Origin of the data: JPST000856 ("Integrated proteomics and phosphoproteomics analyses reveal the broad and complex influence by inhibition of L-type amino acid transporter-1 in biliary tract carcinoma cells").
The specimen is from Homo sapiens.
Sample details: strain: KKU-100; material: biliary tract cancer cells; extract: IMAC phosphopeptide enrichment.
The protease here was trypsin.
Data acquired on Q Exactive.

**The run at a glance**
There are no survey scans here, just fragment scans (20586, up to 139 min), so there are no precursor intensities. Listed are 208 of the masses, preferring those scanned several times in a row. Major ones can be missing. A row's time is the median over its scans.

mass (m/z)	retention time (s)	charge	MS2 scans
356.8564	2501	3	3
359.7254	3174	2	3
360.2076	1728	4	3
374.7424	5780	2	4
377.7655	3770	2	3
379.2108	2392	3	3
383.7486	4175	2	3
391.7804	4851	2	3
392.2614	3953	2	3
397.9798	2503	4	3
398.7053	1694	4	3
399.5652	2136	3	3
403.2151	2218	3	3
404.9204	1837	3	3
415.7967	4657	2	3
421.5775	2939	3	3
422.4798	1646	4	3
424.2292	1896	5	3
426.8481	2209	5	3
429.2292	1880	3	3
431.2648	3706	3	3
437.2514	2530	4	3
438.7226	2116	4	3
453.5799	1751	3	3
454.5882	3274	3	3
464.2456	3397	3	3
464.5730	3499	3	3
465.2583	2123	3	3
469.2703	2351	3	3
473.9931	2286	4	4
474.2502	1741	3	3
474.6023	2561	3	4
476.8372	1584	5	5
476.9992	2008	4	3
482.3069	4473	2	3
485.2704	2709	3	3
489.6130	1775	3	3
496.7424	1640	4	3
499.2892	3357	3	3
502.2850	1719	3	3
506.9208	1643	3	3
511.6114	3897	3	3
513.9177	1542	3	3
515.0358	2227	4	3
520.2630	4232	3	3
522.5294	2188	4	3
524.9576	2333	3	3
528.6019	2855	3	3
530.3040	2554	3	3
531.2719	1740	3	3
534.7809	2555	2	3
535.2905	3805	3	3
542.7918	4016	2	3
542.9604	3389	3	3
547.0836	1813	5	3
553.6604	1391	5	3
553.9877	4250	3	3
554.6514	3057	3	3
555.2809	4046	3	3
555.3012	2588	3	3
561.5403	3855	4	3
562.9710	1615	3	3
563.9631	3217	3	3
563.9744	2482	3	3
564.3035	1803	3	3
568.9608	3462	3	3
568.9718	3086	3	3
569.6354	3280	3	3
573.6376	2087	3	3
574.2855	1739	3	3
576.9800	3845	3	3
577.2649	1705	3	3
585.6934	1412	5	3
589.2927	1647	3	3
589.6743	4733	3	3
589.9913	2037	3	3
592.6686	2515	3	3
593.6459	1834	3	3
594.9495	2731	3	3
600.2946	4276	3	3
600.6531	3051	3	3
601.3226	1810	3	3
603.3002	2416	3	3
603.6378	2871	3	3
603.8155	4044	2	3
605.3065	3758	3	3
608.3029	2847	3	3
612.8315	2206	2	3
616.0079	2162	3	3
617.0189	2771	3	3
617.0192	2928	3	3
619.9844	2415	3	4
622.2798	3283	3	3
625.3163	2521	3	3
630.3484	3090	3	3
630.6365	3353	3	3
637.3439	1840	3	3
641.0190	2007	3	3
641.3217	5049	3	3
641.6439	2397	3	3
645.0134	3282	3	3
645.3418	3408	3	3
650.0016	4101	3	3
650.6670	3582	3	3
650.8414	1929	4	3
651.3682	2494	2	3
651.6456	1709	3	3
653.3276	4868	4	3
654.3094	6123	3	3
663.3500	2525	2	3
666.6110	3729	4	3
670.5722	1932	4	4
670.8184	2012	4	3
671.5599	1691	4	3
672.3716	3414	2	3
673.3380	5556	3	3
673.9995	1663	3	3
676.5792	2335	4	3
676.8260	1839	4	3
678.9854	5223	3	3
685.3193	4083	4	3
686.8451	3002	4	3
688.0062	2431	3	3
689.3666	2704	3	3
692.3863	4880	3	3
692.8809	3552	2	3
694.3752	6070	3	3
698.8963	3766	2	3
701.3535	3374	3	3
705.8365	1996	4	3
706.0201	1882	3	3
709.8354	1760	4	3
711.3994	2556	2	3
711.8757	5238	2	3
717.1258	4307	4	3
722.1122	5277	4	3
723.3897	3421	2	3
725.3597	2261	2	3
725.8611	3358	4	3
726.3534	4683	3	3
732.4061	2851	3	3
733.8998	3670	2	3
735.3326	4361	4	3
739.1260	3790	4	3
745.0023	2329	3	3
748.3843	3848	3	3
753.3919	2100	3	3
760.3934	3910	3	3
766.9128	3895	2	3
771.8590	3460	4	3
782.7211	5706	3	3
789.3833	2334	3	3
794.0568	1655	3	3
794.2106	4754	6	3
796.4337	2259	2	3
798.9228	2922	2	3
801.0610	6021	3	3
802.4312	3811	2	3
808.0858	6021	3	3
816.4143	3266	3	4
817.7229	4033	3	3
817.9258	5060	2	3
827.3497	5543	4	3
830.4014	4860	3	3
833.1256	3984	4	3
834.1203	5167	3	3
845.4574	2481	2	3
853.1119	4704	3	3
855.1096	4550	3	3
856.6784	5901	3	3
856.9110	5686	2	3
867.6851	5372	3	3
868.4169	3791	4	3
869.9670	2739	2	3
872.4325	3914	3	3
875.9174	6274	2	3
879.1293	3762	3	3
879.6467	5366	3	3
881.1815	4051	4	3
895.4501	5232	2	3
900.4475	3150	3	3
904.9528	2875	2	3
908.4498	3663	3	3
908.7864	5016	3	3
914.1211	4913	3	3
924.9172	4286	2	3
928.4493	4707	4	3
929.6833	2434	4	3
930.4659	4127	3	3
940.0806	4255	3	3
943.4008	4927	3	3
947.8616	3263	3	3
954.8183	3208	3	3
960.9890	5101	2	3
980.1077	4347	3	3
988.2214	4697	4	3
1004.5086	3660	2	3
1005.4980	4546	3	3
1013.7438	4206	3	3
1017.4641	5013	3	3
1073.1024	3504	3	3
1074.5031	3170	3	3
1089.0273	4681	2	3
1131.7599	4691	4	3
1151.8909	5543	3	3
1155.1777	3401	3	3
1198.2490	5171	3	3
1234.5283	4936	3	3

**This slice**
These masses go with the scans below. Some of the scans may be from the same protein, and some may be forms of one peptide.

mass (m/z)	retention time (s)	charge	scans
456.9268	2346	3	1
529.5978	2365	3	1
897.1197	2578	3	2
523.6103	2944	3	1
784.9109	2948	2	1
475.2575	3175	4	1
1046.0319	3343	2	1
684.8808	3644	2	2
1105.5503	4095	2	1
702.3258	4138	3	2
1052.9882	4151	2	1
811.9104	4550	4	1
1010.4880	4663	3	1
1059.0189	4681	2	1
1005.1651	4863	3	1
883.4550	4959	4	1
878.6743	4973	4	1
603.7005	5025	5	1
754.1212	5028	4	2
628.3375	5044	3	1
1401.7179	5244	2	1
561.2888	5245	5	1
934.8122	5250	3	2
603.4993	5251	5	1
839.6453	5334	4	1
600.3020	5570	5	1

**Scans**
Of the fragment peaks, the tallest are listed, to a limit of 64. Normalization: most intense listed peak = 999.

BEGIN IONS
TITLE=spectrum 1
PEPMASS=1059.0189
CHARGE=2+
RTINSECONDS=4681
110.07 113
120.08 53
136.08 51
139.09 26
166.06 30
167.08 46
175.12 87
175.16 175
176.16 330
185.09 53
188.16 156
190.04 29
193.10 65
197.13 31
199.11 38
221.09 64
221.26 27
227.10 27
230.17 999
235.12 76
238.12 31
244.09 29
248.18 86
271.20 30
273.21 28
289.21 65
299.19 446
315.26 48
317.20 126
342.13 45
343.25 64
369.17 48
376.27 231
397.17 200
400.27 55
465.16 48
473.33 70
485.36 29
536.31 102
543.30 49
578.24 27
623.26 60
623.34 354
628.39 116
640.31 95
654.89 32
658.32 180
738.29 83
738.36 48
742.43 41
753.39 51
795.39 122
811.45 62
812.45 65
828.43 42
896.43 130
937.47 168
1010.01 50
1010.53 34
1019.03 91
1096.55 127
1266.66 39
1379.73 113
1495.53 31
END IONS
Annotation: 376.27: y1 +K[TMT6plex]; 536.31: y2 +C[Carbamidomethyl]; 623.34: y3 +S; 738.36: y4 +D; 795.39: y5 +G; 896.43: y6 +T; 1096.55: y8 +SL; 1266.66: y10 +GL; 1379.73: y11 +L; 397.17: b1 +[TMT6plex]-S[Phospho]; 623.26: b3 +PE; 738.29: b4 +D; 640.31: b4-H3PO4; 753.39: b5-H3PO4; 1010.53: b8-H3PO4; 369.17: a1; 342.13: int. PED; 230.17: tag ion
Candidate: [TMT6plex]-S[Phospho]PEDLGLSLTGDSC[Carbamidomethyl]K[TMT6plex], probability 99%
Source protein: TP53-binding protein 1 (TP53BP1, Q12888)

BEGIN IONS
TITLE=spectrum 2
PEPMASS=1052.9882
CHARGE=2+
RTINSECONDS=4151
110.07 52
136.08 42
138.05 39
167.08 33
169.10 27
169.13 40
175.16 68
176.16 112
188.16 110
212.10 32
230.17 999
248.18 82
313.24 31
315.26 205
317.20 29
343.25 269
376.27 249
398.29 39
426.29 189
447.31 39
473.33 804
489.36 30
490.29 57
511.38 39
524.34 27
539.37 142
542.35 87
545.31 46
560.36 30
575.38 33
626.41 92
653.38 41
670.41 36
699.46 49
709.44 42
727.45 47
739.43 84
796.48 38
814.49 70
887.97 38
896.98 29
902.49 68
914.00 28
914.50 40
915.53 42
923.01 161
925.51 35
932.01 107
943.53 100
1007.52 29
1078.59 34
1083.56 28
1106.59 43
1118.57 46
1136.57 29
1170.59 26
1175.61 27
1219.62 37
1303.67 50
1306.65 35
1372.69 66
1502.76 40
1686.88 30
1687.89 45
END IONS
Annotation: 376.27: y1 +K[TMT6plex]; 473.33: y2 +P; 343.25: b1 +[TMT6plex]-L; 490.29: b2 +M[Oxidation]; 1007.52: b7; 1170.59: b8 +Y; 542.35: y3-H3PO4; 670.41: y4-H3PO4; 426.29: b2-CH4SO; 539.37: b3-CH4SO; 626.41: b4-CH4SO; 727.45: b5-CH4SO; 814.49: b6-CH4SO; 943.53: b7-CH4SO; 1106.59: b8-CH4SO; 315.26: a1; 575.38: a3; 136.08: imm. Y; 230.17: tag ion
Candidate: [TMT6plex]-LM[Oxidation]LSTSEYS[Phospho]QS[Phospho]PK[TMT6plex], probability 70%; alternatively [TMT6plex]-LM[Oxidation]LS[Phospho]TSEYSQS[Phospho]PK[TMT6plex], probability 5%; alternatively none of these, probability 25%
Source protein: TP53-binding protein 1 (TP53BP1, Q12888), if the peptide is right

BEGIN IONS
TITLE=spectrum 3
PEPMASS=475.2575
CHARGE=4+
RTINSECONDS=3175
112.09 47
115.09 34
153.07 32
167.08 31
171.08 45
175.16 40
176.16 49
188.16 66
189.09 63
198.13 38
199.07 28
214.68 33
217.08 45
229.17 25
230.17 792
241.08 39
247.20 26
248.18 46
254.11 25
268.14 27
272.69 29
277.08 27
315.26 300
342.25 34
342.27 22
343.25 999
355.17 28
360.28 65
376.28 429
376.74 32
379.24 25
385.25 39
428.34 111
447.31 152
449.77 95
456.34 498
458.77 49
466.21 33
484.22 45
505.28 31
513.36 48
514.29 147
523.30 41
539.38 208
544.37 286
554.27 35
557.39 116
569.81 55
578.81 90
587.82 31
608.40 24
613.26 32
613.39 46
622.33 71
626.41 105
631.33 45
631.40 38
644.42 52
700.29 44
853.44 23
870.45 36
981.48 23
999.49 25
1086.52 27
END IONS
Annotation: 376.28: y1 +K[TMT6plex]; 447.31: y2 +A; 544.37: y3 +P; 272.69: y3++; 343.25: b1 +[TMT6plex]-L; 456.34: b2 +I; 557.39: b3 +T; 644.42: b4 +S; 613.39: y4-H3PO4; 385.25: y5-H3PO4++; 449.77: y6-H3PO4++; 514.29: y7-H3PO4++; 554.27: y7-H2O++; 578.81: y8-H3PO4++; 622.33: y9-H3PO4++; 539.38: b3-H2O; 626.41: b4-H2O; 315.26: a1; 428.34: a2; 171.08: int. TS-H2O; 189.09: int. TS; 199.07: int. SE-H2O; 217.08: int. SE; 112.09: imm. R-NH3; 230.17: tag ion
Candidate: [TMT6plex]-LITSEEERS[Phospho]PAK[TMT6plex], probability 95%
Source protein: TP53-binding protein 1 (TP53BP1, Q12888)

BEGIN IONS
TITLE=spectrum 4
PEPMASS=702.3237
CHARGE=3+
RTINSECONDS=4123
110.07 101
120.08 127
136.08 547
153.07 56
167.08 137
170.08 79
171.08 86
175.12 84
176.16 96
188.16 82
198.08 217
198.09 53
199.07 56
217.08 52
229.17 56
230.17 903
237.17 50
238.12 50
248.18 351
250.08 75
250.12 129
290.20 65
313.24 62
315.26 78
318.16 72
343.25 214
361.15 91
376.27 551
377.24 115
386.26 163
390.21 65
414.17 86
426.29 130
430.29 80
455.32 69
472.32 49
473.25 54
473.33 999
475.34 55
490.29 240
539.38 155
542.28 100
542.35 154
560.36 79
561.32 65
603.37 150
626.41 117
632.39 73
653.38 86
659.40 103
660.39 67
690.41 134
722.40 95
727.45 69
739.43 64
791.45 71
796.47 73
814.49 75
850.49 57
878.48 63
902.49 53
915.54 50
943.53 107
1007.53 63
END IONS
Annotation: 376.27: y1 +K[TMT6plex]; 473.33: y2 +P; 237.17: y2++; 343.25: b1 +[TMT6plex]-L; 490.29: b2 +M[Oxidation]; 603.37: b3 +L; 690.41: b4 +S; 791.45: b5 +T; 878.48: b6 +S; 1007.53: b7 +E; 455.32: y2-H2O; 542.35: y3-H3PO4; 426.29: b2-CH4SO; 539.38: b3-CH4SO; 626.41: b4-CH4SO; 727.45: b5-CH4SO; 814.49: b6-CH4SO; 943.53: b7-CH4SO; 315.26: a1; 850.49: a6; 136.08: imm. Y; 230.17: tag ion
Candidate: [TMT6plex]-LM[Oxidation]LSTSEYS[Phospho]QS[Phospho]PK[TMT6plex], probability 45%; alternatively [TMT6plex]-LM[Oxidation]LSTSEY[Phospho]SQS[Phospho]PK[TMT6plex], probability 30%; alternatively [TMT6plex]-LM[Oxidation]LSTSEY[Phospho]S[Phospho]QSPK[TMT6plex], probability 15%
Source protein: TP53-binding protein 1 (TP53BP1, Q12888)

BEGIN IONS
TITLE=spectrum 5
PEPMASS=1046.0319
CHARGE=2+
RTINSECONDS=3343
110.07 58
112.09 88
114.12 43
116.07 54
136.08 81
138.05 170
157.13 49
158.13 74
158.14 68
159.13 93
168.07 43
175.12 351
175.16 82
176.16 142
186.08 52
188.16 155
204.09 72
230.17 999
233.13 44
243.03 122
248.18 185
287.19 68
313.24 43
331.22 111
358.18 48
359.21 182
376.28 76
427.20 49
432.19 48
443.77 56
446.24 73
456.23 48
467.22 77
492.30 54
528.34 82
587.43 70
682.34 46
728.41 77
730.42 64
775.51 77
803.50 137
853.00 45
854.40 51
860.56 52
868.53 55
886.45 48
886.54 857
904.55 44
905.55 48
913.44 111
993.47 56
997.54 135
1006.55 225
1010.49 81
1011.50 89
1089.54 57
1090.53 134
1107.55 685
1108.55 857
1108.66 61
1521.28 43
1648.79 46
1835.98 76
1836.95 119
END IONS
Annotation: 175.12: y1 +R; 467.22: y3 +YE; 913.44: y7; 1010.49: y8 +P; 1107.55: y9 +P; 359.21: b1 +[TMT6plex]-E; 446.24: b2 +S; 803.50: b3 +K[TMT6plex]; 993.47: y8-NH3; 1089.54: y9-H2O; 1090.53: y9-NH3; 886.54: b4-H3PO4; 331.22: a1; 775.51: a3; 358.18: int. PPY; 112.09: imm. R-NH3; 136.08: imm. Y; 230.17: tag ion; 1011.50: y8 iso1; 1108.55: y9 iso1
Candidate: [TMT6plex]-ESK[TMT6plex]T[Phospho]PPPYSVYER, probability 99%
Source protein: Dedicator of cytokinesis protein 4 (DOCK4, Q8N1I0)

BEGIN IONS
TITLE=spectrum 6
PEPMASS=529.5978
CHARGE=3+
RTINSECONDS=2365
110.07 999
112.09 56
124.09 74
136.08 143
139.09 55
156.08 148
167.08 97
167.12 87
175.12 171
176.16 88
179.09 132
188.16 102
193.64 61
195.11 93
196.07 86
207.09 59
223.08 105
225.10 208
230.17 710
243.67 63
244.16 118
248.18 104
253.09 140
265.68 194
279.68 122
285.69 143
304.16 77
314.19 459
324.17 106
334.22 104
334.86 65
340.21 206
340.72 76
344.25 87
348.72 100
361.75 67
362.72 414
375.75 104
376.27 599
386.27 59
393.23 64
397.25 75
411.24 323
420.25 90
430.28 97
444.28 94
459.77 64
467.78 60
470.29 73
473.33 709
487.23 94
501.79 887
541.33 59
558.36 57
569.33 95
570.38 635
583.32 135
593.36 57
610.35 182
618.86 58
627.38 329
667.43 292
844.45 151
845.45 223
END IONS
Annotation: 156.08: y1 +H; 393.23: b1 +[TMT6plex]-Y; 375.75: b2++ +K[TMT6plex]; 444.28: b3++ +H; 501.79: b4++ +D; 583.32: b5++ +Y; 225.10: y2-H3PO4; 324.17: y3-H3PO4; 487.23: y4-H3PO4; 610.35: int. K[TMT6plex]HD; 110.07: imm. H; 136.08: imm. Y; 230.17: tag ion
Candidate: [TMT6plex]-YK[TMT6plex]HDYVS[Phospho]H, probability 99%
Source protein: TP53-binding protein 1 (TP53BP1, Q12888)

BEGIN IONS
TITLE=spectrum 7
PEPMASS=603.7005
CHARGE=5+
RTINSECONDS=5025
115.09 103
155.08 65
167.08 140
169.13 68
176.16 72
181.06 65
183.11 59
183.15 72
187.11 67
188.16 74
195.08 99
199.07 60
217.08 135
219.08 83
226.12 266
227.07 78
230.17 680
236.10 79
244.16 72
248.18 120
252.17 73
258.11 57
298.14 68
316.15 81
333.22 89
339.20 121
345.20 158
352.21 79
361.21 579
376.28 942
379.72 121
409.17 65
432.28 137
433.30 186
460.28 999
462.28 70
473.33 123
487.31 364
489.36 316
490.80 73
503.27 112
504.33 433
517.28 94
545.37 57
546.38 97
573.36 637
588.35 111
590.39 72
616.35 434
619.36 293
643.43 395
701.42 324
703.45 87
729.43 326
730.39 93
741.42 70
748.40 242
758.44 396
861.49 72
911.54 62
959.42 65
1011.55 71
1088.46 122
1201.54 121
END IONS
Annotation: 376.28: y1 +K[TMT6plex]; 504.33: y2 +Q; 619.36: y3 +D; 748.40: y4 +E; 861.49: y5 +L; 361.21: b1 +[TMT6plex]-M; 460.28: b2 +V; 573.36: b3 +I; 701.42: b4 +Q; 758.44: b5 +G; 487.31: y2-NH3; 244.16: y2-NH3++; 730.39: y4-H2O; 741.42: b5-NH3; 1011.55: b8-H3PO4; 333.22: a1; 432.28: a2; 545.37: a3; 155.08: int. GP; 199.07: int. TD-H2O; 217.08: int. TD; 219.08: int. AM[Oxidation]; 226.12: int. PQ; 258.11: int. GEA; 298.14: int. VTD-H2O; 316.15: int. VTD; 230.17: tag ion
Candidate: [TMT6plex]-MVIQGPSS[Phospho]PQGEAM[Oxidation]VTDVLEDQK[TMT6plex] selected as M+1, probability 70%; alternatively [TMT6plex]-MVIQGPS[Phospho]SPQGEAM[Oxidation]VTDVLEDQK[TMT6plex] selected as M+1, probability 25%
Source protein: TP53-binding protein 1 (TP53BP1, Q12888)

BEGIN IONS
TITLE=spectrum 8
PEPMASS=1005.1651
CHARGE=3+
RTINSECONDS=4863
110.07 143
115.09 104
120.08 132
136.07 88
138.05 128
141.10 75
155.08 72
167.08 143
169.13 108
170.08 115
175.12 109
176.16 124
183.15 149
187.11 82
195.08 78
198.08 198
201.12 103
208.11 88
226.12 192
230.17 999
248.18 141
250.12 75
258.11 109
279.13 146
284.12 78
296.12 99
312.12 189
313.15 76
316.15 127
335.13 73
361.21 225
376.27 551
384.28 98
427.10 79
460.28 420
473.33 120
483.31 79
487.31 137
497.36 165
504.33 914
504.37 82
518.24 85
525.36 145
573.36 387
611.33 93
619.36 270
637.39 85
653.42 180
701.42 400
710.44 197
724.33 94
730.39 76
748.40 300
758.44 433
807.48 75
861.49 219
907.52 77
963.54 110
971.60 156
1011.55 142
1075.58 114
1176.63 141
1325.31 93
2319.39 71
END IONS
Annotation: 376.27: y1 +K[TMT6plex]; 504.33: y2 +Q; 619.36: y3 +D; 748.40: y4 +E; 861.49: y5 +L; 1075.58: y7 +DV; 1176.63: y8 +T; 361.21: b1 +[TMT6plex]-M; 460.28: b2 +V; 573.36: b3 +I; 701.42: b4 +Q; 758.44: b5 +G; 487.31: y2-NH3; 730.39: y4-H2O; 1011.55: b8-H3PO4; 155.08: int. GP; 201.12: int. VT; 226.12: int. PQ; 258.11: int. GEA; 316.15: int. VTD; 230.17: tag ion
Candidate: [TMT6plex]-MVIQGPSS[Phospho]PQGEAM[Oxidation]VTDVLEDQK[TMT6plex], probability 75%; alternatively [TMT6plex]-MVIQGPS[Phospho]SPQGEAM[Oxidation]VTDVLEDQK[TMT6plex], probability 20%
Source protein: TP53-binding protein 1 (TP53BP1, Q12888)

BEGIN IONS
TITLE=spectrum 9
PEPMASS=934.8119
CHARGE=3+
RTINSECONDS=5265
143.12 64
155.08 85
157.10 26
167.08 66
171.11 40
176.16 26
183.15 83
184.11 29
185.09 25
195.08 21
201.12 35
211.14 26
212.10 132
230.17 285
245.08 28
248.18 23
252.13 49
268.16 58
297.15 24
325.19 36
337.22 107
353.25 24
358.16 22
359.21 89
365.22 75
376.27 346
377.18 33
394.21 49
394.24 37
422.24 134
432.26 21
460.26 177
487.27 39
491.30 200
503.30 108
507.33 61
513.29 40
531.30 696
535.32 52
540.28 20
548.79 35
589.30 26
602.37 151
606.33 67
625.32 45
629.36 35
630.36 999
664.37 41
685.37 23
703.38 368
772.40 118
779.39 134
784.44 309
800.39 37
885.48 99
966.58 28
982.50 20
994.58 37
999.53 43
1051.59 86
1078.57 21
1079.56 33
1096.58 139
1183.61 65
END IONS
Annotation: 376.27: y1 +K[TMT6plex]; 491.30: y2 +D; 606.33: y3 +D; 703.38: y4 +P; 359.21: b1 +[TMT6plex]-E; 460.26: b2 +T; 531.30: b3 +A; 630.36: b4 +V; 784.44: b6 +PG; 994.58: b8 +PL; 1051.59: b9 +G; 589.30: y3-NH3; 685.37: y4-H2O; 772.40: y5-H3PO4; 885.48: y6-H3PO4; 999.53: y7-H3PO4; 1096.58: y8-H3PO4; 548.79: y8-H3PO4++; 1183.61: y9-H3PO4; 513.29: b3-H2O; 432.26: a2; 503.30: a3; 602.37: a4; 966.58: a8; 143.12: int. AV-CO; 155.08: int. PG; 157.10: int. SP-CO; 167.08: int. SP-H2O; 171.11: int. AV; 183.15: int. PL-CO; 184.11: int. PN-CO; 185.09: int. SP; 201.12: int. IS; 211.14: int. PL; 212.10: int. PN; 245.08: int. ED; 252.13: int. PGP; 268.16: int. AVP; 325.19: int. PNL; 358.16: int. IED; 365.22: int. PGPL; 422.24: int. PGPLG; 535.32: int. PGPLGI; 625.32: int. PLGIED; 230.17: tag ion
Candidate: [TMT6plex]-ETAVPGPLGIEDISPNLS[Phospho]PDDK[TMT6plex], probability 99%
Source protein: TP53-binding protein 1 (TP53BP1, Q12888)

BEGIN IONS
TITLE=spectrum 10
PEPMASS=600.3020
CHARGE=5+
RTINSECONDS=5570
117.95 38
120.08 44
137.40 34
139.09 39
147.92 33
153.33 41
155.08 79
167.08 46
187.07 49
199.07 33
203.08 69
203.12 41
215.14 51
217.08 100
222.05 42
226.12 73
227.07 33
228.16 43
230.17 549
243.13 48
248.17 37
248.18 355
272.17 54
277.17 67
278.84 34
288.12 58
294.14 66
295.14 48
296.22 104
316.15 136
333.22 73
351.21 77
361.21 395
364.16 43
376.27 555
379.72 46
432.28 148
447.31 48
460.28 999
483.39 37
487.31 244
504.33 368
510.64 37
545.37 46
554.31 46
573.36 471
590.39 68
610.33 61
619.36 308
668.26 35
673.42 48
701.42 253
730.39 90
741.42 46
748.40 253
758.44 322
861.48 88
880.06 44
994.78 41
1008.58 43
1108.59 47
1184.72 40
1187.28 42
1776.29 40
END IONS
Annotation: 376.27: y1 +K[TMT6plex]; 504.33: y2 +Q; 619.36: y3 +D; 748.40: y4 +E; 861.48: y5 +L; 361.21: b1 +[TMT6plex]-M; 460.28: b2 +V; 573.36: b3 +I; 701.42: b4 +Q; 758.44: b5 +G; 487.31: y2-NH3; 730.39: y4-H2O; 741.42: b5-NH3; 333.22: a1; 432.28: a2; 545.37: a3; 673.42: a4; 155.08: int. GP; 187.07: int. GE; 199.07: int. TD-H2O; 203.08: int. AM; 215.14: int. LE-CO; 217.08: int. TD; 226.12: int. PQ; 243.13: int. LE; 316.15: int. VTD; 230.17: tag ion
Candidate: [TMT6plex]-MVIQGPSS[Phospho]PQGEAMVTDVLEDQK[TMT6plex], probability 75%; alternatively [TMT6plex]-MVIQGPS[Phospho]SPQGEAMVTDVLEDQK[TMT6plex], probability 20%
Source protein: TP53-binding protein 1 (TP53BP1, Q12888)

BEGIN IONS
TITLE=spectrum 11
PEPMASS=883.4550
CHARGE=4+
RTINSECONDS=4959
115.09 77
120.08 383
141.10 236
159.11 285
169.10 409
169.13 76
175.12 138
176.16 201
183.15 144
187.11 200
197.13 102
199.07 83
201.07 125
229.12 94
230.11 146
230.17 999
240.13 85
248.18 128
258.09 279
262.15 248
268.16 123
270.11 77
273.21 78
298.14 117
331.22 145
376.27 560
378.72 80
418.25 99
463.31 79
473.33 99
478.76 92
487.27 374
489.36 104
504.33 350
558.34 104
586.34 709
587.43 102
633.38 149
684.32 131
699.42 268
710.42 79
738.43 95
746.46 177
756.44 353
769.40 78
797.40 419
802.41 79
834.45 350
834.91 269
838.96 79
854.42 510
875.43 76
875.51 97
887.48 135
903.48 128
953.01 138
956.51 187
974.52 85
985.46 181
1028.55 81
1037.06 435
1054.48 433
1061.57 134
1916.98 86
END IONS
Annotation: 376.27: y1 +K[TMT6plex]; 504.33: y2 +Q; 633.38: y3 +E; 746.46: y4 +L; 875.51: y5 +E; 1061.57: y7 +GE; 838.96: y10++ +EEK[TMT6plex]; 903.48: y11++ +E; 953.01: y12++ +V; 1037.06: y14++ +PA; 331.22: b1 +[TMT6plex]-T; 418.25: b2 +S; 684.32: b4 +S[Phospho]V; 797.40: b5 +L; 854.42: b6 +G; 985.46: b7 +M; 1028.55: y14-NH3++; 487.27: b3-H3PO4; 586.34: b4-H3PO4; 699.42: b5-H3PO4; 756.44: b6-H3PO4; 887.48: b7-H3PO4; 974.52: b8-H3PO4; 1054.48: b8-H2O; 769.40: a5; 141.10: int. AP-CO; 159.11: int. SV-CO; 169.10: int. AP; 187.11: int. SV; 229.12: int. VE; 240.13: int. APA; 268.16: int. PAV; 230.17: tag ion
Candidate: [TMT6plex]-TSS[Phospho]VLGMSVESAPAVEEEK[TMT6plex]GEELEQK[TMT6plex], probability 85%; alternatively [TMT6plex]-TS[Phospho]SVLGMSVESAPAVEEEK[TMT6plex]GEELEQK[TMT6plex], probability 5%
Source protein: TP53-binding protein 1 (TP53BP1, Q12888)

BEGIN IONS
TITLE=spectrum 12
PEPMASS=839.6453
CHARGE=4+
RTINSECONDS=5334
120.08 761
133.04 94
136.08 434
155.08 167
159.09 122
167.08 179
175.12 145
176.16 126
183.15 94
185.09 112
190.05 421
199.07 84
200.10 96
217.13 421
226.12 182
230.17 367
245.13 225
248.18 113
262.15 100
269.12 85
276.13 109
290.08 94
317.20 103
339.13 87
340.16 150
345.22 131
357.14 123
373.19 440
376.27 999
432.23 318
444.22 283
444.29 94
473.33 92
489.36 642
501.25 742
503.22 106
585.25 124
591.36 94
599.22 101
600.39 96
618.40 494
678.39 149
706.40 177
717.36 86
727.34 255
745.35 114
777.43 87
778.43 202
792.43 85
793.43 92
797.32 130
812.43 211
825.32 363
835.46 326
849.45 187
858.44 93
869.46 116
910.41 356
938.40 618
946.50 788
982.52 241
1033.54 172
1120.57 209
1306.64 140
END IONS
Annotation: 175.12: y1 +R; 345.22: y3 +GL; 444.29: y4 +V; 591.36: y5 +F; 678.39: y6 +S; 792.43: y7 +N; 849.45: y8 +G; 946.50: y9 +P; 1033.54: y10 +S; 1120.57: y11 +S; 1306.64: y13 +DA; 317.20: b1 +[TMT6plex]-S; 432.23: b2 +D; 599.22: b3 +S[Phospho]; 825.32: b5 +PE; 938.40: b6 +I; 501.25: b3-H3PO4; 727.34: b5-H3PO4; 797.32: a5; 910.41: a6; 200.10: int. AAG; 226.12: int. AGP; 269.12: int. PGN; 357.14: int. GPSD; 373.19: int. PFQ; 444.22: int. PFQA; 503.22: int. PGNSF; 585.25: int. PSDGLD; 120.08: imm. F; 230.17: tag ion
Candidate: [TMT6plex]-SDS[Phospho]PEIPFQAAAGPSDGLDASSPGNSFVGLR, probability 99%
Source protein: TP53-binding protein 1 (TP53BP1, Q12888)

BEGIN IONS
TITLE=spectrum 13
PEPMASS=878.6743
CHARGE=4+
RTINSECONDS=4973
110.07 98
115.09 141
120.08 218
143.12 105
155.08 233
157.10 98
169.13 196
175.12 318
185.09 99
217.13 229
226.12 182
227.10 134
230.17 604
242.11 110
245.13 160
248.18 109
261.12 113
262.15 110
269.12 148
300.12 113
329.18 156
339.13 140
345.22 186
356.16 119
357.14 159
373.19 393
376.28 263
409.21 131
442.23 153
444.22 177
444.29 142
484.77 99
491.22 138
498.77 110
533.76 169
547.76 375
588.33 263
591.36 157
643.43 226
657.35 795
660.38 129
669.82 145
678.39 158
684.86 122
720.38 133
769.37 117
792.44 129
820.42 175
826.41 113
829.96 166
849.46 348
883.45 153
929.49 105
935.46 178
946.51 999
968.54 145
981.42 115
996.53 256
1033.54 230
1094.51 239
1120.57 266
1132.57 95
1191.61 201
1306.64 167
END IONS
Relative to scan 12, the neutral mass is about 156.12 Da heavier. Shared peaks include that scan's y5, y6, y7, y8, y9, y10, y11 and y13. Moved by the same mass: scan 12's b2 to 588.33 (b3 here), b5 to 981.42 (b6 here), b6 to 1094.51 (b7 here).
Annotation: 175.12: y1 +R; 345.22: y3 +GL; 444.29: y4 +V; 591.36: y5 +F; 678.39: y6 +S; 792.44: y7 +N; 849.46: y8 +G; 946.51: y9 +P; 1033.54: y10 +S; 1120.57: y11 +S; 1191.61: y12 +A; 1306.64: y13 +D; 588.33: b3 +[TMT6plex]-RSD; 981.42: b6 +S[Phospho]PE; 491.22: b6++; 1094.51: b7 +I; 547.76: b7++; 669.82: b9++ +PF; 769.37: b11++ +QA; 660.38: y6-H2O; 929.49: y9-NH3; 657.35: b4-H3PO4; 329.18: b4-H3PO4++; 883.45: b6-H3PO4; 442.23: b6-H3PO4++; 996.53: b7-H3PO4; 498.77: b7-H3PO4++; 684.86: b10-H3PO4++; 720.38: b11-H3PO4++; 155.08: int. GP; 157.10: int. VG; 185.09: int. PS; 217.13: int. PF-CO; 226.12: int. AGP; 227.10: int. PE; 242.11: int. GPS; 245.13: int. PF; 269.12: int. PGN; 300.12: int. PSD; 356.16: int. SPGN; 357.14: int. GPSD; 373.19: int. PFQ; 444.22: int. PFQA; 120.08: imm. F; 230.17: tag ion
Candidate: [TMT6plex]-RSDS[Phospho]PEIPFQAAAGPSDGLDASSPGNSFVGLR, probability 98%
Source protein: TP53-binding protein 1 (TP53BP1, Q12888)

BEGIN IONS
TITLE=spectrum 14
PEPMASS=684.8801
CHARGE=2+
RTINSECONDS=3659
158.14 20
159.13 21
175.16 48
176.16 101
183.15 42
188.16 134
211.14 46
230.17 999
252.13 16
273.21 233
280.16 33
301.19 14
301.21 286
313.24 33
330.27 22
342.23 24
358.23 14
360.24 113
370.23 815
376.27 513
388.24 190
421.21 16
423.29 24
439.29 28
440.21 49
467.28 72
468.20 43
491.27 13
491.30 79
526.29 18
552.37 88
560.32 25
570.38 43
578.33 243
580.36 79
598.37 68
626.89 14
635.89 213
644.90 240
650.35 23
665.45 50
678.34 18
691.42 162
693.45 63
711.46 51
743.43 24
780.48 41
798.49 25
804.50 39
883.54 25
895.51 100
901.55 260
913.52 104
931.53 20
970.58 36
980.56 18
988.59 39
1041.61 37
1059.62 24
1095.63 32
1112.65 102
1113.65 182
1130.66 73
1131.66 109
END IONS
Annotation: 376.27: y1 +K[TMT6plex]; 491.30: y2 +D; 578.33: y3 +S; 691.42: y4 +L; 804.50: y5 +L; 901.55: y6 +P; 301.21: b1 +[TMT6plex]-A; 468.20: b2 +S[Phospho]; 678.34: b4 +PL; 560.32: y3-H2O; 883.54: y6-H2O; 970.58: y7-H3PO4; 370.23: b2-H3PO4; 467.28: b3-H3PO4; 580.36: b4-H3PO4; 693.45: b5-H3PO4; 780.48: b6-H3PO4; 895.51: b7-H3PO4; 273.21: a1; 440.21: a2; 650.35: a4; 635.89: p-H3PO4++; 183.15: int. PL-CO; 211.14: int. PL; 526.29: int. PLLSD; 230.17: tag ion
Candidate: [TMT6plex]-AS[Phospho]PLLSDK[TMT6plex], probability 99%
Source protein: Dedicator of cytokinesis protein 4 (DOCK4, Q8N1I0)

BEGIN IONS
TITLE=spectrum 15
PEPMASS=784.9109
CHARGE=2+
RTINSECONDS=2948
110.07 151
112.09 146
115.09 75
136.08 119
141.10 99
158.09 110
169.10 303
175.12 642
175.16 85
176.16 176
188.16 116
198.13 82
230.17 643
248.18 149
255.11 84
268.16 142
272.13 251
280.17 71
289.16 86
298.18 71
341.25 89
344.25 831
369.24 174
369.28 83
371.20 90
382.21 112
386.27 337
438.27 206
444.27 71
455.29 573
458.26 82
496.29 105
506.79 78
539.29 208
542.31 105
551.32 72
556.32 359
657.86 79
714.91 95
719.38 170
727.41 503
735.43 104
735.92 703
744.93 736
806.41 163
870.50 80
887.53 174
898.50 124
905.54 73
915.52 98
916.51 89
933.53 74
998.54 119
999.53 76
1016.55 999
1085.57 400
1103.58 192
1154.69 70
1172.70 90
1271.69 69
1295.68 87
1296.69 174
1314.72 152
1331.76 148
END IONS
Annotation: 175.12: y1 +R; 289.16: y2 +N; 556.32: y5 +PAV; 719.38: y6 +Y; 806.41: y7 +S; 1016.55: y9 +PL; 386.27: b1 +[TMT6plex]-R; 158.09: y1-NH3; 272.13: y2-NH3; 371.20: y3-NH3; 539.29: y5-NH3; 998.54: y9-H2O; 999.53: y9-NH3; 1085.57: y10-H3PO4; 455.29: b2-H3PO4; 915.52: b6-H3PO4; 458.26: b6-H3PO4++; 506.79: b7-H3PO4++; 542.31: b8-H3PO4++; 735.92: p-H3PO4++; 141.10: int. PA-CO; 169.10: int. PA; 268.16: int. PAV; 280.17: int. PLS-H2O; 298.18: int. PLS; 382.21: int. PAVN; 112.09: imm. R-NH3; 136.08: imm. Y; 230.17: tag ion
Candidate: [TMT6plex]-RS[Phospho]PLSYPAVNR, probability 99%
Source protein: Dedicator of cytokinesis protein 4 (DOCK4, Q8N1I0)

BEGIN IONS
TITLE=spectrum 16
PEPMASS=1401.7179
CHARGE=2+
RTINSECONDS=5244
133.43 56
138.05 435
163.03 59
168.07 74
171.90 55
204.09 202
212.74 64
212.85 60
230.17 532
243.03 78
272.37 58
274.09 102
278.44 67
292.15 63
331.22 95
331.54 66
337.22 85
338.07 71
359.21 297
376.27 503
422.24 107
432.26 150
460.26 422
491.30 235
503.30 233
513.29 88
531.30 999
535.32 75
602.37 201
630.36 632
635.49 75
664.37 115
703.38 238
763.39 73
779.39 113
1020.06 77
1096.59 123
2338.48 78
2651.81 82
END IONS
The same neutral mass as scan 9, in a different charge state and at about the same time. Recurring here: that scan's b1, b2, b3, b4, y1, y2 and y4.
Annotation: 376.27: y1 +K[TMT6plex]; 491.30: y2 +D; 703.38: y4 +PD; 359.21: b1 +[TMT6plex]-E; 460.26: b2 +T; 531.30: b3 +A; 630.36: b4 +V; 1096.59: y8-H3PO4; 513.29: b3-H2O; 331.22: a1; 432.26: a2; 503.30: a3; 602.37: a4; 422.24: int. PGPLG; 535.32: int. PGPLGI; 230.17: tag ion
Candidate: [TMT6plex]-ETAVPGPLGIEDISPNLS[Phospho]PDDK[TMT6plex], probability 90%
Source protein: TP53-binding protein 1 (TP53BP1, Q12888)

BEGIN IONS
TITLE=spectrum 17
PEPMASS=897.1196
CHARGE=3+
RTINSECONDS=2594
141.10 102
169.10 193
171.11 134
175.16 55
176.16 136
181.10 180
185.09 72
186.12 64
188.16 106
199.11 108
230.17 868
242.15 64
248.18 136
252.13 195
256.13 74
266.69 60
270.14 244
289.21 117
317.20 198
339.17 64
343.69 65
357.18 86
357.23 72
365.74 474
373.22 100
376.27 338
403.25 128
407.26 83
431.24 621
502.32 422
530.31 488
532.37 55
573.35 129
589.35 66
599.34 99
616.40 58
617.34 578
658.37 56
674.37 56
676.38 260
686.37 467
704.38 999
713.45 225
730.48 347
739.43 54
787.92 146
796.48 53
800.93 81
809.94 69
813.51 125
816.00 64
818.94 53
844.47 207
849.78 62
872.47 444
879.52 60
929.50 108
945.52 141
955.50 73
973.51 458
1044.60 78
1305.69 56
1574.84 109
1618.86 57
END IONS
Annotation: 376.27: y1 +K[TMT6plex]; 532.37: y2 +R; 266.69: y2++; 730.48: y4 +PT; 365.74: y4++; 317.20: b1 +[TMT6plex]-S; 431.24: b2 +N; 530.31: b3 +V; 617.34: b4 +S; 704.38: b5 +S; 872.47: b7 +PA; 973.51: b8 +T; 616.40: y3-NH3; 713.45: y4-NH3; 357.23: y4-NH3++; 813.51: y5-H3PO4; 407.26: y5-H3PO4++; 1618.86: y14-H3PO4; 809.94: y14-H3PO4++; 599.34: b4-H2O; 686.37: b5-H2O; 955.50: b8-H2O; 289.21: a1; 403.25: a2; 502.32: a3; 589.35: a4; 676.38: a5; 844.47: a7; 945.52: a8; 141.10: int. PA-CO; 169.10: int. PA; 171.11: int. TP-CO; 181.10: int. TP-H2O; 185.09: int. SP; 199.11: int. TP; 252.13: int. PAT-H2O; 256.13: int. SPA; 270.14: int. PAT; 357.18: int. SPAT; 230.17: tag ion
Candidate: [TMT6plex]-SNVSSPATPTASSSSSTT[Phospho]PTRK[TMT6plex], probability 95%
Source protein: TP53-binding protein 1 (TP53BP1, Q12888)

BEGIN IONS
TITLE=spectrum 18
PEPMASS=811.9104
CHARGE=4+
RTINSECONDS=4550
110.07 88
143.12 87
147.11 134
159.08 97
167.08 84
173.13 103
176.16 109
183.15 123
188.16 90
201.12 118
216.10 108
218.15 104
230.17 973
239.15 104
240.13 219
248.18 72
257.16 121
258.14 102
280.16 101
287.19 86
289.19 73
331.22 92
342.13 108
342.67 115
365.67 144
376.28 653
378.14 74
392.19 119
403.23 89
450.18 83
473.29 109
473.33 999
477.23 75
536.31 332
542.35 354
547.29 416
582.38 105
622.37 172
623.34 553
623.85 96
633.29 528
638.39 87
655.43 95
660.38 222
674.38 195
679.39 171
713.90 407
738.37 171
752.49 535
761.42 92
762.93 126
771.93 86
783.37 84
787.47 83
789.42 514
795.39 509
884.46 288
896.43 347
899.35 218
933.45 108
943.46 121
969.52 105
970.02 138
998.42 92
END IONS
Compared with scan 1, the neutral mass is about 1127.59 Da heavier. Recurring here: scan 1's y1, y2, y3, y4, y5 and y6.
Annotation: 376.28: y1 +K[TMT6plex]; 536.31: y2 +C[Carbamidomethyl]; 623.34: y3 +S; 738.37: y4 +D; 795.39: y5 +G; 896.43: y6 +T; 331.22: b1 +[TMT6plex]-T; 547.29: b3 +SE; 660.38: b4 +I; 789.42: b5 +E; 622.37: b7++ +PK[TMT6plex]; 679.39: b8++ +N; 933.45: b12++; 713.90: b9-H3PO4++; 884.46: b12-H3PO4++; 969.52: b14-H3PO4++; 761.42: a5; 240.13: int. GLS-H2O; 258.14: int. GLS; 342.13: int. PED; 230.17: tag ion; 970.02: b14-H3PO4++ iso1
Candidate: [TMT6plex]-TSEIEPK[TMT6plex]NS[Phospho]PEDLGLSLTGDSC[Carbamidomethyl]K[TMT6plex], probability 99%
Source protein: TP53-binding protein 1 (TP53BP1, Q12888)

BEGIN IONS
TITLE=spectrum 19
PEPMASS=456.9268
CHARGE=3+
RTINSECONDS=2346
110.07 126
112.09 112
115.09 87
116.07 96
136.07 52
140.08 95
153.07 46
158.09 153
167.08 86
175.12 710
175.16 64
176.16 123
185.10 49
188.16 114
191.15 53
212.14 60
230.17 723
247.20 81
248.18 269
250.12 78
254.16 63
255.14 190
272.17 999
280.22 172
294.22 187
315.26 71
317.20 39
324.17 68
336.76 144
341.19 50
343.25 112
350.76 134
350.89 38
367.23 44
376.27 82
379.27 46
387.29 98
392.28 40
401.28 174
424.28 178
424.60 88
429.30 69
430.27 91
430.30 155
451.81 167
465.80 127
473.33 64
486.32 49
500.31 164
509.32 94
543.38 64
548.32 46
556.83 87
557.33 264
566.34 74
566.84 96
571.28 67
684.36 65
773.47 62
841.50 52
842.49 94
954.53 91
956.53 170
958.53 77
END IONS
Annotation: 175.12: y1 +R; 272.17: y2 +P; 294.22: b1++ +[TMT6plex]-K[TMT6plex]; 350.76: b2++ +I; 401.28: b3++ +T; 465.80: b4++ +E; 158.09: y1-NH3; 254.16: y2-H2O; 255.14: y2-NH3; 341.19: y3-H3PO4; 571.28: y5-H3PO4; 684.36: y6-H3PO4; 392.28: b3-H2O++; 500.31: b5-H3PO4++; 112.09: imm. R-NH3; 230.17: tag ion
Candidate: [TMT6plex]-K[TMT6plex]ITES[Phospho]PR, probability 99%
Source protein: TP53-binding protein 1 (TP53BP1, Q12888)

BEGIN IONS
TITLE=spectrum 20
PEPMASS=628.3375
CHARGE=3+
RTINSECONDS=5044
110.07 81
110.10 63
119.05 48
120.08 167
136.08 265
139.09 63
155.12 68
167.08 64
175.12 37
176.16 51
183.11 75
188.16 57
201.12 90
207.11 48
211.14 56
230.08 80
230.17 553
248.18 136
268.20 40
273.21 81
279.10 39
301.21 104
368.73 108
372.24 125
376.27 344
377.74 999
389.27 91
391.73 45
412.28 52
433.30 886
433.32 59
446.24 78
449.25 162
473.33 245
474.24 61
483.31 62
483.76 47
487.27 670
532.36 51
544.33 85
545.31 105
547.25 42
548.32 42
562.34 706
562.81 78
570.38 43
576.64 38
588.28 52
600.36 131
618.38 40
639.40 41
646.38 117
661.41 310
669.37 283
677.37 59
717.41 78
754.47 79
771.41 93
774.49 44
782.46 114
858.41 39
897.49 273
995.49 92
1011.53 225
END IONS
Annotation: 376.27: y1 +K[TMT6plex]; 433.30: y2 +G; 562.34: y3 +E; 661.41: y4 +V; 774.49: y5 +L; 301.21: b1 +[TMT6plex]-A; 372.24: b2 +A; 487.27: b3 +D; 600.36: b4 +I; 544.33: y3-H2O; 545.31: y3-NH3; 669.37: b5-H3PO4; 782.46: b6-H3PO4; 897.49: b7-H3PO4; 1011.53: b8-H3PO4; 273.21: a1; 230.08: int. DN; 230.17: tag ion
Candidate: [TMT6plex]-AADIS[Phospho]LDNLVEGK[TMT6plex], probability 99%
Source protein: TP53-binding protein 1 (TP53BP1, Q12888)

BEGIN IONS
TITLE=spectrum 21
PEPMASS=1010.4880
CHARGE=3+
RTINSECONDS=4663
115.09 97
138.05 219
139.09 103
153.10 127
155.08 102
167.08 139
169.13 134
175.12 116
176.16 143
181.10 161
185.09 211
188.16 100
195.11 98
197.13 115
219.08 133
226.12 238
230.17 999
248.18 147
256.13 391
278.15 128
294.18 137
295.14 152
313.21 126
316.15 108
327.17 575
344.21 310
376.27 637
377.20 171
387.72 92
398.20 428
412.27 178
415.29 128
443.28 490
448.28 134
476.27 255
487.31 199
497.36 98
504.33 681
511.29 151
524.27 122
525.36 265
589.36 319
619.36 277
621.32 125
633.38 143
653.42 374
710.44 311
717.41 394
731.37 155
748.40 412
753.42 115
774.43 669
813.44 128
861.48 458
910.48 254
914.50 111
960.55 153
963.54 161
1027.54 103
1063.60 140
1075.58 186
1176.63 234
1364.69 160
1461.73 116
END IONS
Annotation: 376.27: y1 +K[TMT6plex]; 504.33: y2 +Q; 619.36: y3 +D; 748.40: y4 +E; 861.48: y5 +L; 960.55: y6 +V; 1075.58: y7 +D; 1176.63: y8 +T; 377.20: b1 +[TMT6plex]-M[Oxidation]; 476.27: b2 +V; 589.36: b3 +I; 717.41: b4 +Q; 774.43: b5 +G; 487.31: y2-NH3; 731.37: y4-NH3; 412.27: b2-CH4SO; 525.36: b3-CH4SO; 653.42: b4-CH4SO; 710.44: b5-CH4SO; 1027.54: b8-H3PO4; 448.28: a2; 316.15: int. VTD; 230.17: tag ion
Candidate: [TMT6plex]-M[Oxidation]VIQGPSS[Phospho]PQGEAM[Oxidation]VTDVLEDQK[TMT6plex], probability 70%; alternatively [TMT6plex]-M[Oxidation]VIQGPS[Phospho]SPQGEAM[Oxidation]VTDVLEDQK[TMT6plex], probability 25%
Source protein: TP53-binding protein 1 (TP53BP1, Q12888)

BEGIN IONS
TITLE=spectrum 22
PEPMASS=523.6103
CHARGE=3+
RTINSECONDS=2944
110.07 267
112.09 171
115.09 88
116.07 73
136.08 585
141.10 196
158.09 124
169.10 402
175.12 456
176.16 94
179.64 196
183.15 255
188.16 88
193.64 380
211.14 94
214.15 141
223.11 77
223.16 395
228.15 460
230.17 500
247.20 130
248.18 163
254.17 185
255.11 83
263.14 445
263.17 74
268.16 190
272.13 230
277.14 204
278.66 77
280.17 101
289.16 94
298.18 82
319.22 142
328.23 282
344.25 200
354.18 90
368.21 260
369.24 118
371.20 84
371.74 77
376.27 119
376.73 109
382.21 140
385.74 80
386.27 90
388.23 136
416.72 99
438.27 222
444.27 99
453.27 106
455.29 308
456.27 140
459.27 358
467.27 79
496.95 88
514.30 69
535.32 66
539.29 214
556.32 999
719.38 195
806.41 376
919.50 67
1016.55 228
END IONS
The same neutral mass as scan 15, in a different charge state and at about the same time. Shared peaks include that scan's b1, y1, y2, y5, y6, y7 and y9.
Annotation: 175.12: y1 +R; 289.16: y2 +N; 388.23: y3 +V; 459.27: y4 +A; 556.32: y5 +P; 278.66: y5++; 719.38: y6 +Y; 806.41: y7 +S; 919.50: y8 +L; 1016.55: y9 +P; 386.27: b1 +[TMT6plex]-R; 193.64: b1++; 277.14: b2++ +S[Phospho]; 382.21: b4++ +PL; 158.09: y1-NH3; 272.13: y2-NH3; 371.20: y3-NH3; 539.29: y5-NH3; 455.29: b2-H3PO4; 228.15: b2-H3PO4++; 376.73: b5-H3PO4++; 416.72: b5-H2O++; 141.10: int. PA-CO; 169.10: int. PA; 183.15: int. PL-CO; 211.14: int. PL; 268.16: int. PAV; 280.17: int. PLS-H2O; 298.18: int. PLS; 112.09: imm. R-NH3; 136.08: imm. Y; 230.17: tag ion
Candidate: [TMT6plex]-RS[Phospho]PLSYPAVNR, probability 99%
Source protein: Dedicator of cytokinesis protein 4 (DOCK4, Q8N1I0)

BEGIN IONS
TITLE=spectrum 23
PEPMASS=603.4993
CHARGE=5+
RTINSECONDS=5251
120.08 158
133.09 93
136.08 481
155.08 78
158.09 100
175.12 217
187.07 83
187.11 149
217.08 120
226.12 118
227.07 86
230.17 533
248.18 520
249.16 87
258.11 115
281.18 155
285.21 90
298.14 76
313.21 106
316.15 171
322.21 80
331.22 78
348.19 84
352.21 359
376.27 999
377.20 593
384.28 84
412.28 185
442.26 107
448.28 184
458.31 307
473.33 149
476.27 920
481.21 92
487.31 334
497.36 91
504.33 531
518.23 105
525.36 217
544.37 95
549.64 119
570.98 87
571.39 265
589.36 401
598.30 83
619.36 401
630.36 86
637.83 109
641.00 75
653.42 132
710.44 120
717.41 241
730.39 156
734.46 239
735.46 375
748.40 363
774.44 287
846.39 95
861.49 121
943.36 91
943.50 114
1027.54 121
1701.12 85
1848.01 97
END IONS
Annotation: 376.27: y1 +K[TMT6plex]; 504.33: y2 +Q; 619.36: y3 +D; 748.40: y4 +E; 861.49: y5 +L; 377.20: b1 +[TMT6plex]-M[Oxidation]; 476.27: b2 +V; 589.36: b3 +I; 717.41: b4 +Q; 774.44: b5 +G; 487.31: y2-NH3; 730.39: y4-H2O; 412.28: b2-CH4SO; 525.36: b3-CH4SO; 653.42: b4-CH4SO; 710.44: b5-CH4SO; 1027.54: b8-H3PO4; 448.28: a2; 155.08: int. GP; 187.07: int. GE; 217.08: int. TD; 226.12: int. PQ; 258.11: int. GEA; 298.14: int. VTD-H2O; 316.15: int. VTD; 230.17: tag ion
Candidate: [TMT6plex]-M[Oxidation]VIQGPSS[Phospho]PQGEAMVTDVLEDQK[TMT6plex], probability 70%; alternatively [TMT6plex]-M[Oxidation]VIQGPS[Phospho]SPQGEAMVTDVLEDQK[TMT6plex], probability 30%
Source protein: TP53-binding protein 1 (TP53BP1, Q12888)

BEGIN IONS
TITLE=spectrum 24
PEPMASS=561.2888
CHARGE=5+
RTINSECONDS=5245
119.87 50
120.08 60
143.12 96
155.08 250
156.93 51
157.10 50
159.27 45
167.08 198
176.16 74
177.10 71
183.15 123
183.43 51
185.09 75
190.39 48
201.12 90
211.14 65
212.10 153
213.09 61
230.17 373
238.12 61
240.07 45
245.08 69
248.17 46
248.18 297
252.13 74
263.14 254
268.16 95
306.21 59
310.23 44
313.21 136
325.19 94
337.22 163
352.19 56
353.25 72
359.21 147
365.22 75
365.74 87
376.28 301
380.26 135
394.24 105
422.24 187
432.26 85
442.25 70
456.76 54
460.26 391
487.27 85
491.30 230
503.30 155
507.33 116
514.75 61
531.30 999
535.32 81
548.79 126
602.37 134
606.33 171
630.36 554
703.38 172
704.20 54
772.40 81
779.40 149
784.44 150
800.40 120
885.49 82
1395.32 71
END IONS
Same neutral mass as scan 9, in a different charge state and at about the same time. Recurring here: scan 9's b2, b3, b4, b6, y1, y2, y3 and y4.
Annotation: 376.28: y1 +K[TMT6plex]; 491.30: y2 +D; 606.33: y3 +D; 703.38: y4 +P; 352.19: y4++; 359.21: b1 +[TMT6plex]-E; 460.26: b2 +T; 531.30: b3 +A; 630.36: b4 +V; 784.44: b6 +PG; 772.40: y5-H3PO4; 885.49: y6-H3PO4; 548.79: y8-H3PO4++; 442.25: b2-H2O; 432.26: a2; 503.30: a3; 602.37: a4; 155.08: int. PG; 157.10: int. SP-CO; 167.08: int. SP-H2O; 183.15: int. PL-CO; 185.09: int. SP; 201.12: int. IS; 211.14: int. PL; 212.10: int. PN; 213.09: int. PD; 245.08: int. ED; 252.13: int. PGP; 268.16: int. AVP; 325.19: int. PNL; 365.22: int. PGPL; 422.24: int. PGPLG; 535.32: int. PGPLGI; 230.17: tag ion
Candidate: [TMT6plex]-ETAVPGPLGIEDISPNLS[Phospho]PDDK[TMT6plex], probability 98%
Source protein: TP53-binding protein 1 (TP53BP1, Q12888)

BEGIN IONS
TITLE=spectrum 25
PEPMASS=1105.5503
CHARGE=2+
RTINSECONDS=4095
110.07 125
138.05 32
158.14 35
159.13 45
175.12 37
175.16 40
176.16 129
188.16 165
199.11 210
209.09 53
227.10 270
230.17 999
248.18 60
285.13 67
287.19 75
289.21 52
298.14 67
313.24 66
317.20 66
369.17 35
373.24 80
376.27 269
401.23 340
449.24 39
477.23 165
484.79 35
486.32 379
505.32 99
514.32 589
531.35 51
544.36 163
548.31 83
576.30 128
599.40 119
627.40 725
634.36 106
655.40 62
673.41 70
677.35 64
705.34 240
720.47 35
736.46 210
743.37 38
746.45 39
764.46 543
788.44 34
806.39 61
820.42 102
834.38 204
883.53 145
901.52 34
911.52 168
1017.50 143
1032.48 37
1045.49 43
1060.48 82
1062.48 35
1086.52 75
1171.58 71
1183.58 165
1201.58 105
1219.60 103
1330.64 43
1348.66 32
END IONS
Annotation: 376.27: y1 +K[TMT6plex]; 505.32: y2 +E; 634.36: y3 +E; 820.42: y5 +GE; 287.19: b1 +[TMT6plex]-G; 401.23: b2 +N; 514.32: b3 +L; 627.40: b4 +L; 764.46: b5 +H; 911.52: b6 +F; 548.31: b8++ +PS; 1017.50: y7-H3PO4; 1201.58: y9-H3PO4; 1348.66: y10-H3PO4; 746.45: b5-H2O; 373.24: a2; 486.32: a3; 599.40: a4; 736.46: a5; 883.53: a6; 285.13: int. HF; 110.07: imm. H; 230.17: tag ion
Candidate: [TMT6plex]-GNLLHFPSS[Phospho]QGEEEK[TMT6plex], probability 85%; alternatively [TMT6plex]-GNLLHFPS[Phospho]SQGEEEK[TMT6plex], probability 15%
Source protein: TP53-binding protein 1 (TP53BP1, Q12888)

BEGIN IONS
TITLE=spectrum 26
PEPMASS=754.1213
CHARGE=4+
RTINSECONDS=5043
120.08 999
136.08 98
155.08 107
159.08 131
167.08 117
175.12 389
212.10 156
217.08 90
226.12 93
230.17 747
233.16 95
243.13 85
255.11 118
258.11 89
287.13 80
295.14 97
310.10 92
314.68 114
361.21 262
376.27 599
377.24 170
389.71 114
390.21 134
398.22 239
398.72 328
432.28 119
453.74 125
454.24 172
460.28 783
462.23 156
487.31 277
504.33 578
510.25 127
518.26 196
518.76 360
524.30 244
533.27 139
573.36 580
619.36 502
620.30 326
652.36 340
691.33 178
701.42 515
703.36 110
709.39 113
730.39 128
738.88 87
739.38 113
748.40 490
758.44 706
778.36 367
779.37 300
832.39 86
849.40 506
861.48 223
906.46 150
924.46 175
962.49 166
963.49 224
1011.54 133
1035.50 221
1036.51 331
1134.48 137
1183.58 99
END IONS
Annotation: 376.27: y1 +K[TMT6plex]; 504.33: y2 +Q; 619.36: y3 +D; 748.40: y4 +E; 861.48: y5 +L; 361.21: b1 +[TMT6plex]-M; 460.28: b2 +V; 573.36: b3 +I; 701.42: b4 +Q; 758.44: b5 +G; 487.31: y2-NH3; 730.39: y4-H2O; 738.88: y11-NH3++; 1011.54: b8-H3PO4; 432.28: a2; 258.11: int. GEA; 230.17: tag ion; 739.38: y11-NH3++ iso1
Candidate: [TMT6plex]-MVIQGPSS[Phospho]PQGEAM[Oxidation]VTDVLEDQK[TMT6plex], probability 70%; alternatively [TMT6plex]-MVIQGPS[Phospho]SPQGEAM[Oxidation]VTDVLEDQK[TMT6plex], probability 25%
Source protein: TP53-binding protein 1 (TP53BP1, Q12888)

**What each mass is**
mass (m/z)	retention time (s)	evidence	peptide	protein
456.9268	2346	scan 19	[TMT6plex]-K[TMT6plex]ITES[Phospho]PR	TP53BP1
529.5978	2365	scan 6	[TMT6plex]-YK[TMT6plex]HDYVS[Phospho]H	TP53BP1
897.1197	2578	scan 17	[TMT6plex]-SNVSSPATPTASSSSSTT[Phospho]PTRK[TMT6plex]	TP53BP1
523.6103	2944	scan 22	[TMT6plex]-RS[Phospho]PLSYPAVNR	DOCK4
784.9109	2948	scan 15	[TMT6plex]-RS[Phospho]PLSYPAVNR	DOCK4
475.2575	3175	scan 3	[TMT6plex]-LITSEEERS[Phospho]PAK[TMT6plex]	TP53BP1
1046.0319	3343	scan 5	[TMT6plex]-ESK[TMT6plex]T[Phospho]PPPYSVYER	DOCK4
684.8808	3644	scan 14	[TMT6plex]-AS[Phospho]PLLSDK[TMT6plex]	DOCK4
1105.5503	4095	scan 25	[TMT6plex]-GNLLHFPSS[Phospho]QGEEEK[TMT6plex] (site uncertain)	TP53BP1
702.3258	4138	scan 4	[TMT6plex]-LM[Oxidation]LSTSEYS[Phospho]QS[Phospho]PK[TMT6plex] (site uncertain)	TP53BP1
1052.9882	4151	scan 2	[TMT6plex]-LM[Oxidation]LSTSEYS[Phospho]QS[Phospho]PK[TMT6plex] (uncertain)	TP53BP1, if the peptide is right
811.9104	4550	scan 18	[TMT6plex]-TSEIEPK[TMT6plex]NS[Phospho]PEDLGLSLTGDSC[Carbamidomethyl]K[TMT6plex]	TP53BP1
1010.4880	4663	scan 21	[TMT6plex]-M[Oxidation]VIQGPSS[Phospho]PQGEAM[Oxidation]VTDVLEDQK[TMT6plex] (site uncertain)	TP53BP1
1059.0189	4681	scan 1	[TMT6plex]-S[Phospho]PEDLGLSLTGDSC[Carbamidomethyl]K[TMT6plex]	TP53BP1
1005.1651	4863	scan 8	[TMT6plex]-MVIQGPSS[Phospho]PQGEAM[Oxidation]VTDVLEDQK[TMT6plex] (site uncertain)	TP53BP1
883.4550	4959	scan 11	[TMT6plex]-TSS[Phospho]VLGMSVESAPAVEEEK[TMT6plex]GEELEQK[TMT6plex] (site uncertain)	TP53BP1
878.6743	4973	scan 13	[TMT6plex]-RSDS[Phospho]PEIPFQAAAGPSDGLDASSPGNSFVGLR	TP53BP1
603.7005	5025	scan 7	[TMT6plex]-MVIQGPSS[Phospho]PQGEAM[Oxidation]VTDVLEDQK[TMT6plex] selected as M+1 (site uncertain)	TP53BP1
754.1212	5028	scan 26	[TMT6plex]-MVIQGPSS[Phospho]PQGEAM[Oxidation]VTDVLEDQK[TMT6plex] (site uncertain)	TP53BP1
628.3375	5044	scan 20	[TMT6plex]-AADIS[Phospho]LDNLVEGK[TMT6plex]	TP53BP1
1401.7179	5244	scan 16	[TMT6plex]-ETAVPGPLGIEDISPNLS[Phospho]PDDK[TMT6plex]	TP53BP1
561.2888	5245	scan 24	[TMT6plex]-ETAVPGPLGIEDISPNLS[Phospho]PDDK[TMT6plex]	TP53BP1
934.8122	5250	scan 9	[TMT6plex]-ETAVPGPLGIEDISPNLS[Phospho]PDDK[TMT6plex]	TP53BP1
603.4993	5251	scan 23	[TMT6plex]-M[Oxidation]VIQGPSS[Phospho]PQGEAMVTDVLEDQK[TMT6plex] (site uncertain)	TP53BP1
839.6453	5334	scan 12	[TMT6plex]-SDS[Phospho]PEIPFQAAAGPSDGLDASSPGNSFVGLR	TP53BP1
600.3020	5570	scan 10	[TMT6plex]-MVIQGPSS[Phospho]PQGEAMVTDVLEDQK[TMT6plex] (site uncertain)	TP53BP1

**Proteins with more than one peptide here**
- Scans 1, 3, 4, 6, 7, 8, 9, 10, 11, 12, 13, 16, 17, 18, 19, 20, 21, 23, 24, 25 and 26: 14 peptides of TP53-binding protein 1 (TP53BP1, Q12888). These scans cover residues 117-142, 492-527, 1060-1074, 1107-1129, 1413-1434, 1459-1490, 1614-1626, 1631-1658, 1670-1681 and 1965-1972 of its 1972 residues. Scan 2 may belong here too.
- Scans 5, 14, 15 and 22: 3 peptides of Dedicator of cytokinesis protein 4 (DOCK4, Q8N1I0). These scans cover residues 1630-1640, 1699-1706 and 1896-1908 of its 1966 residues.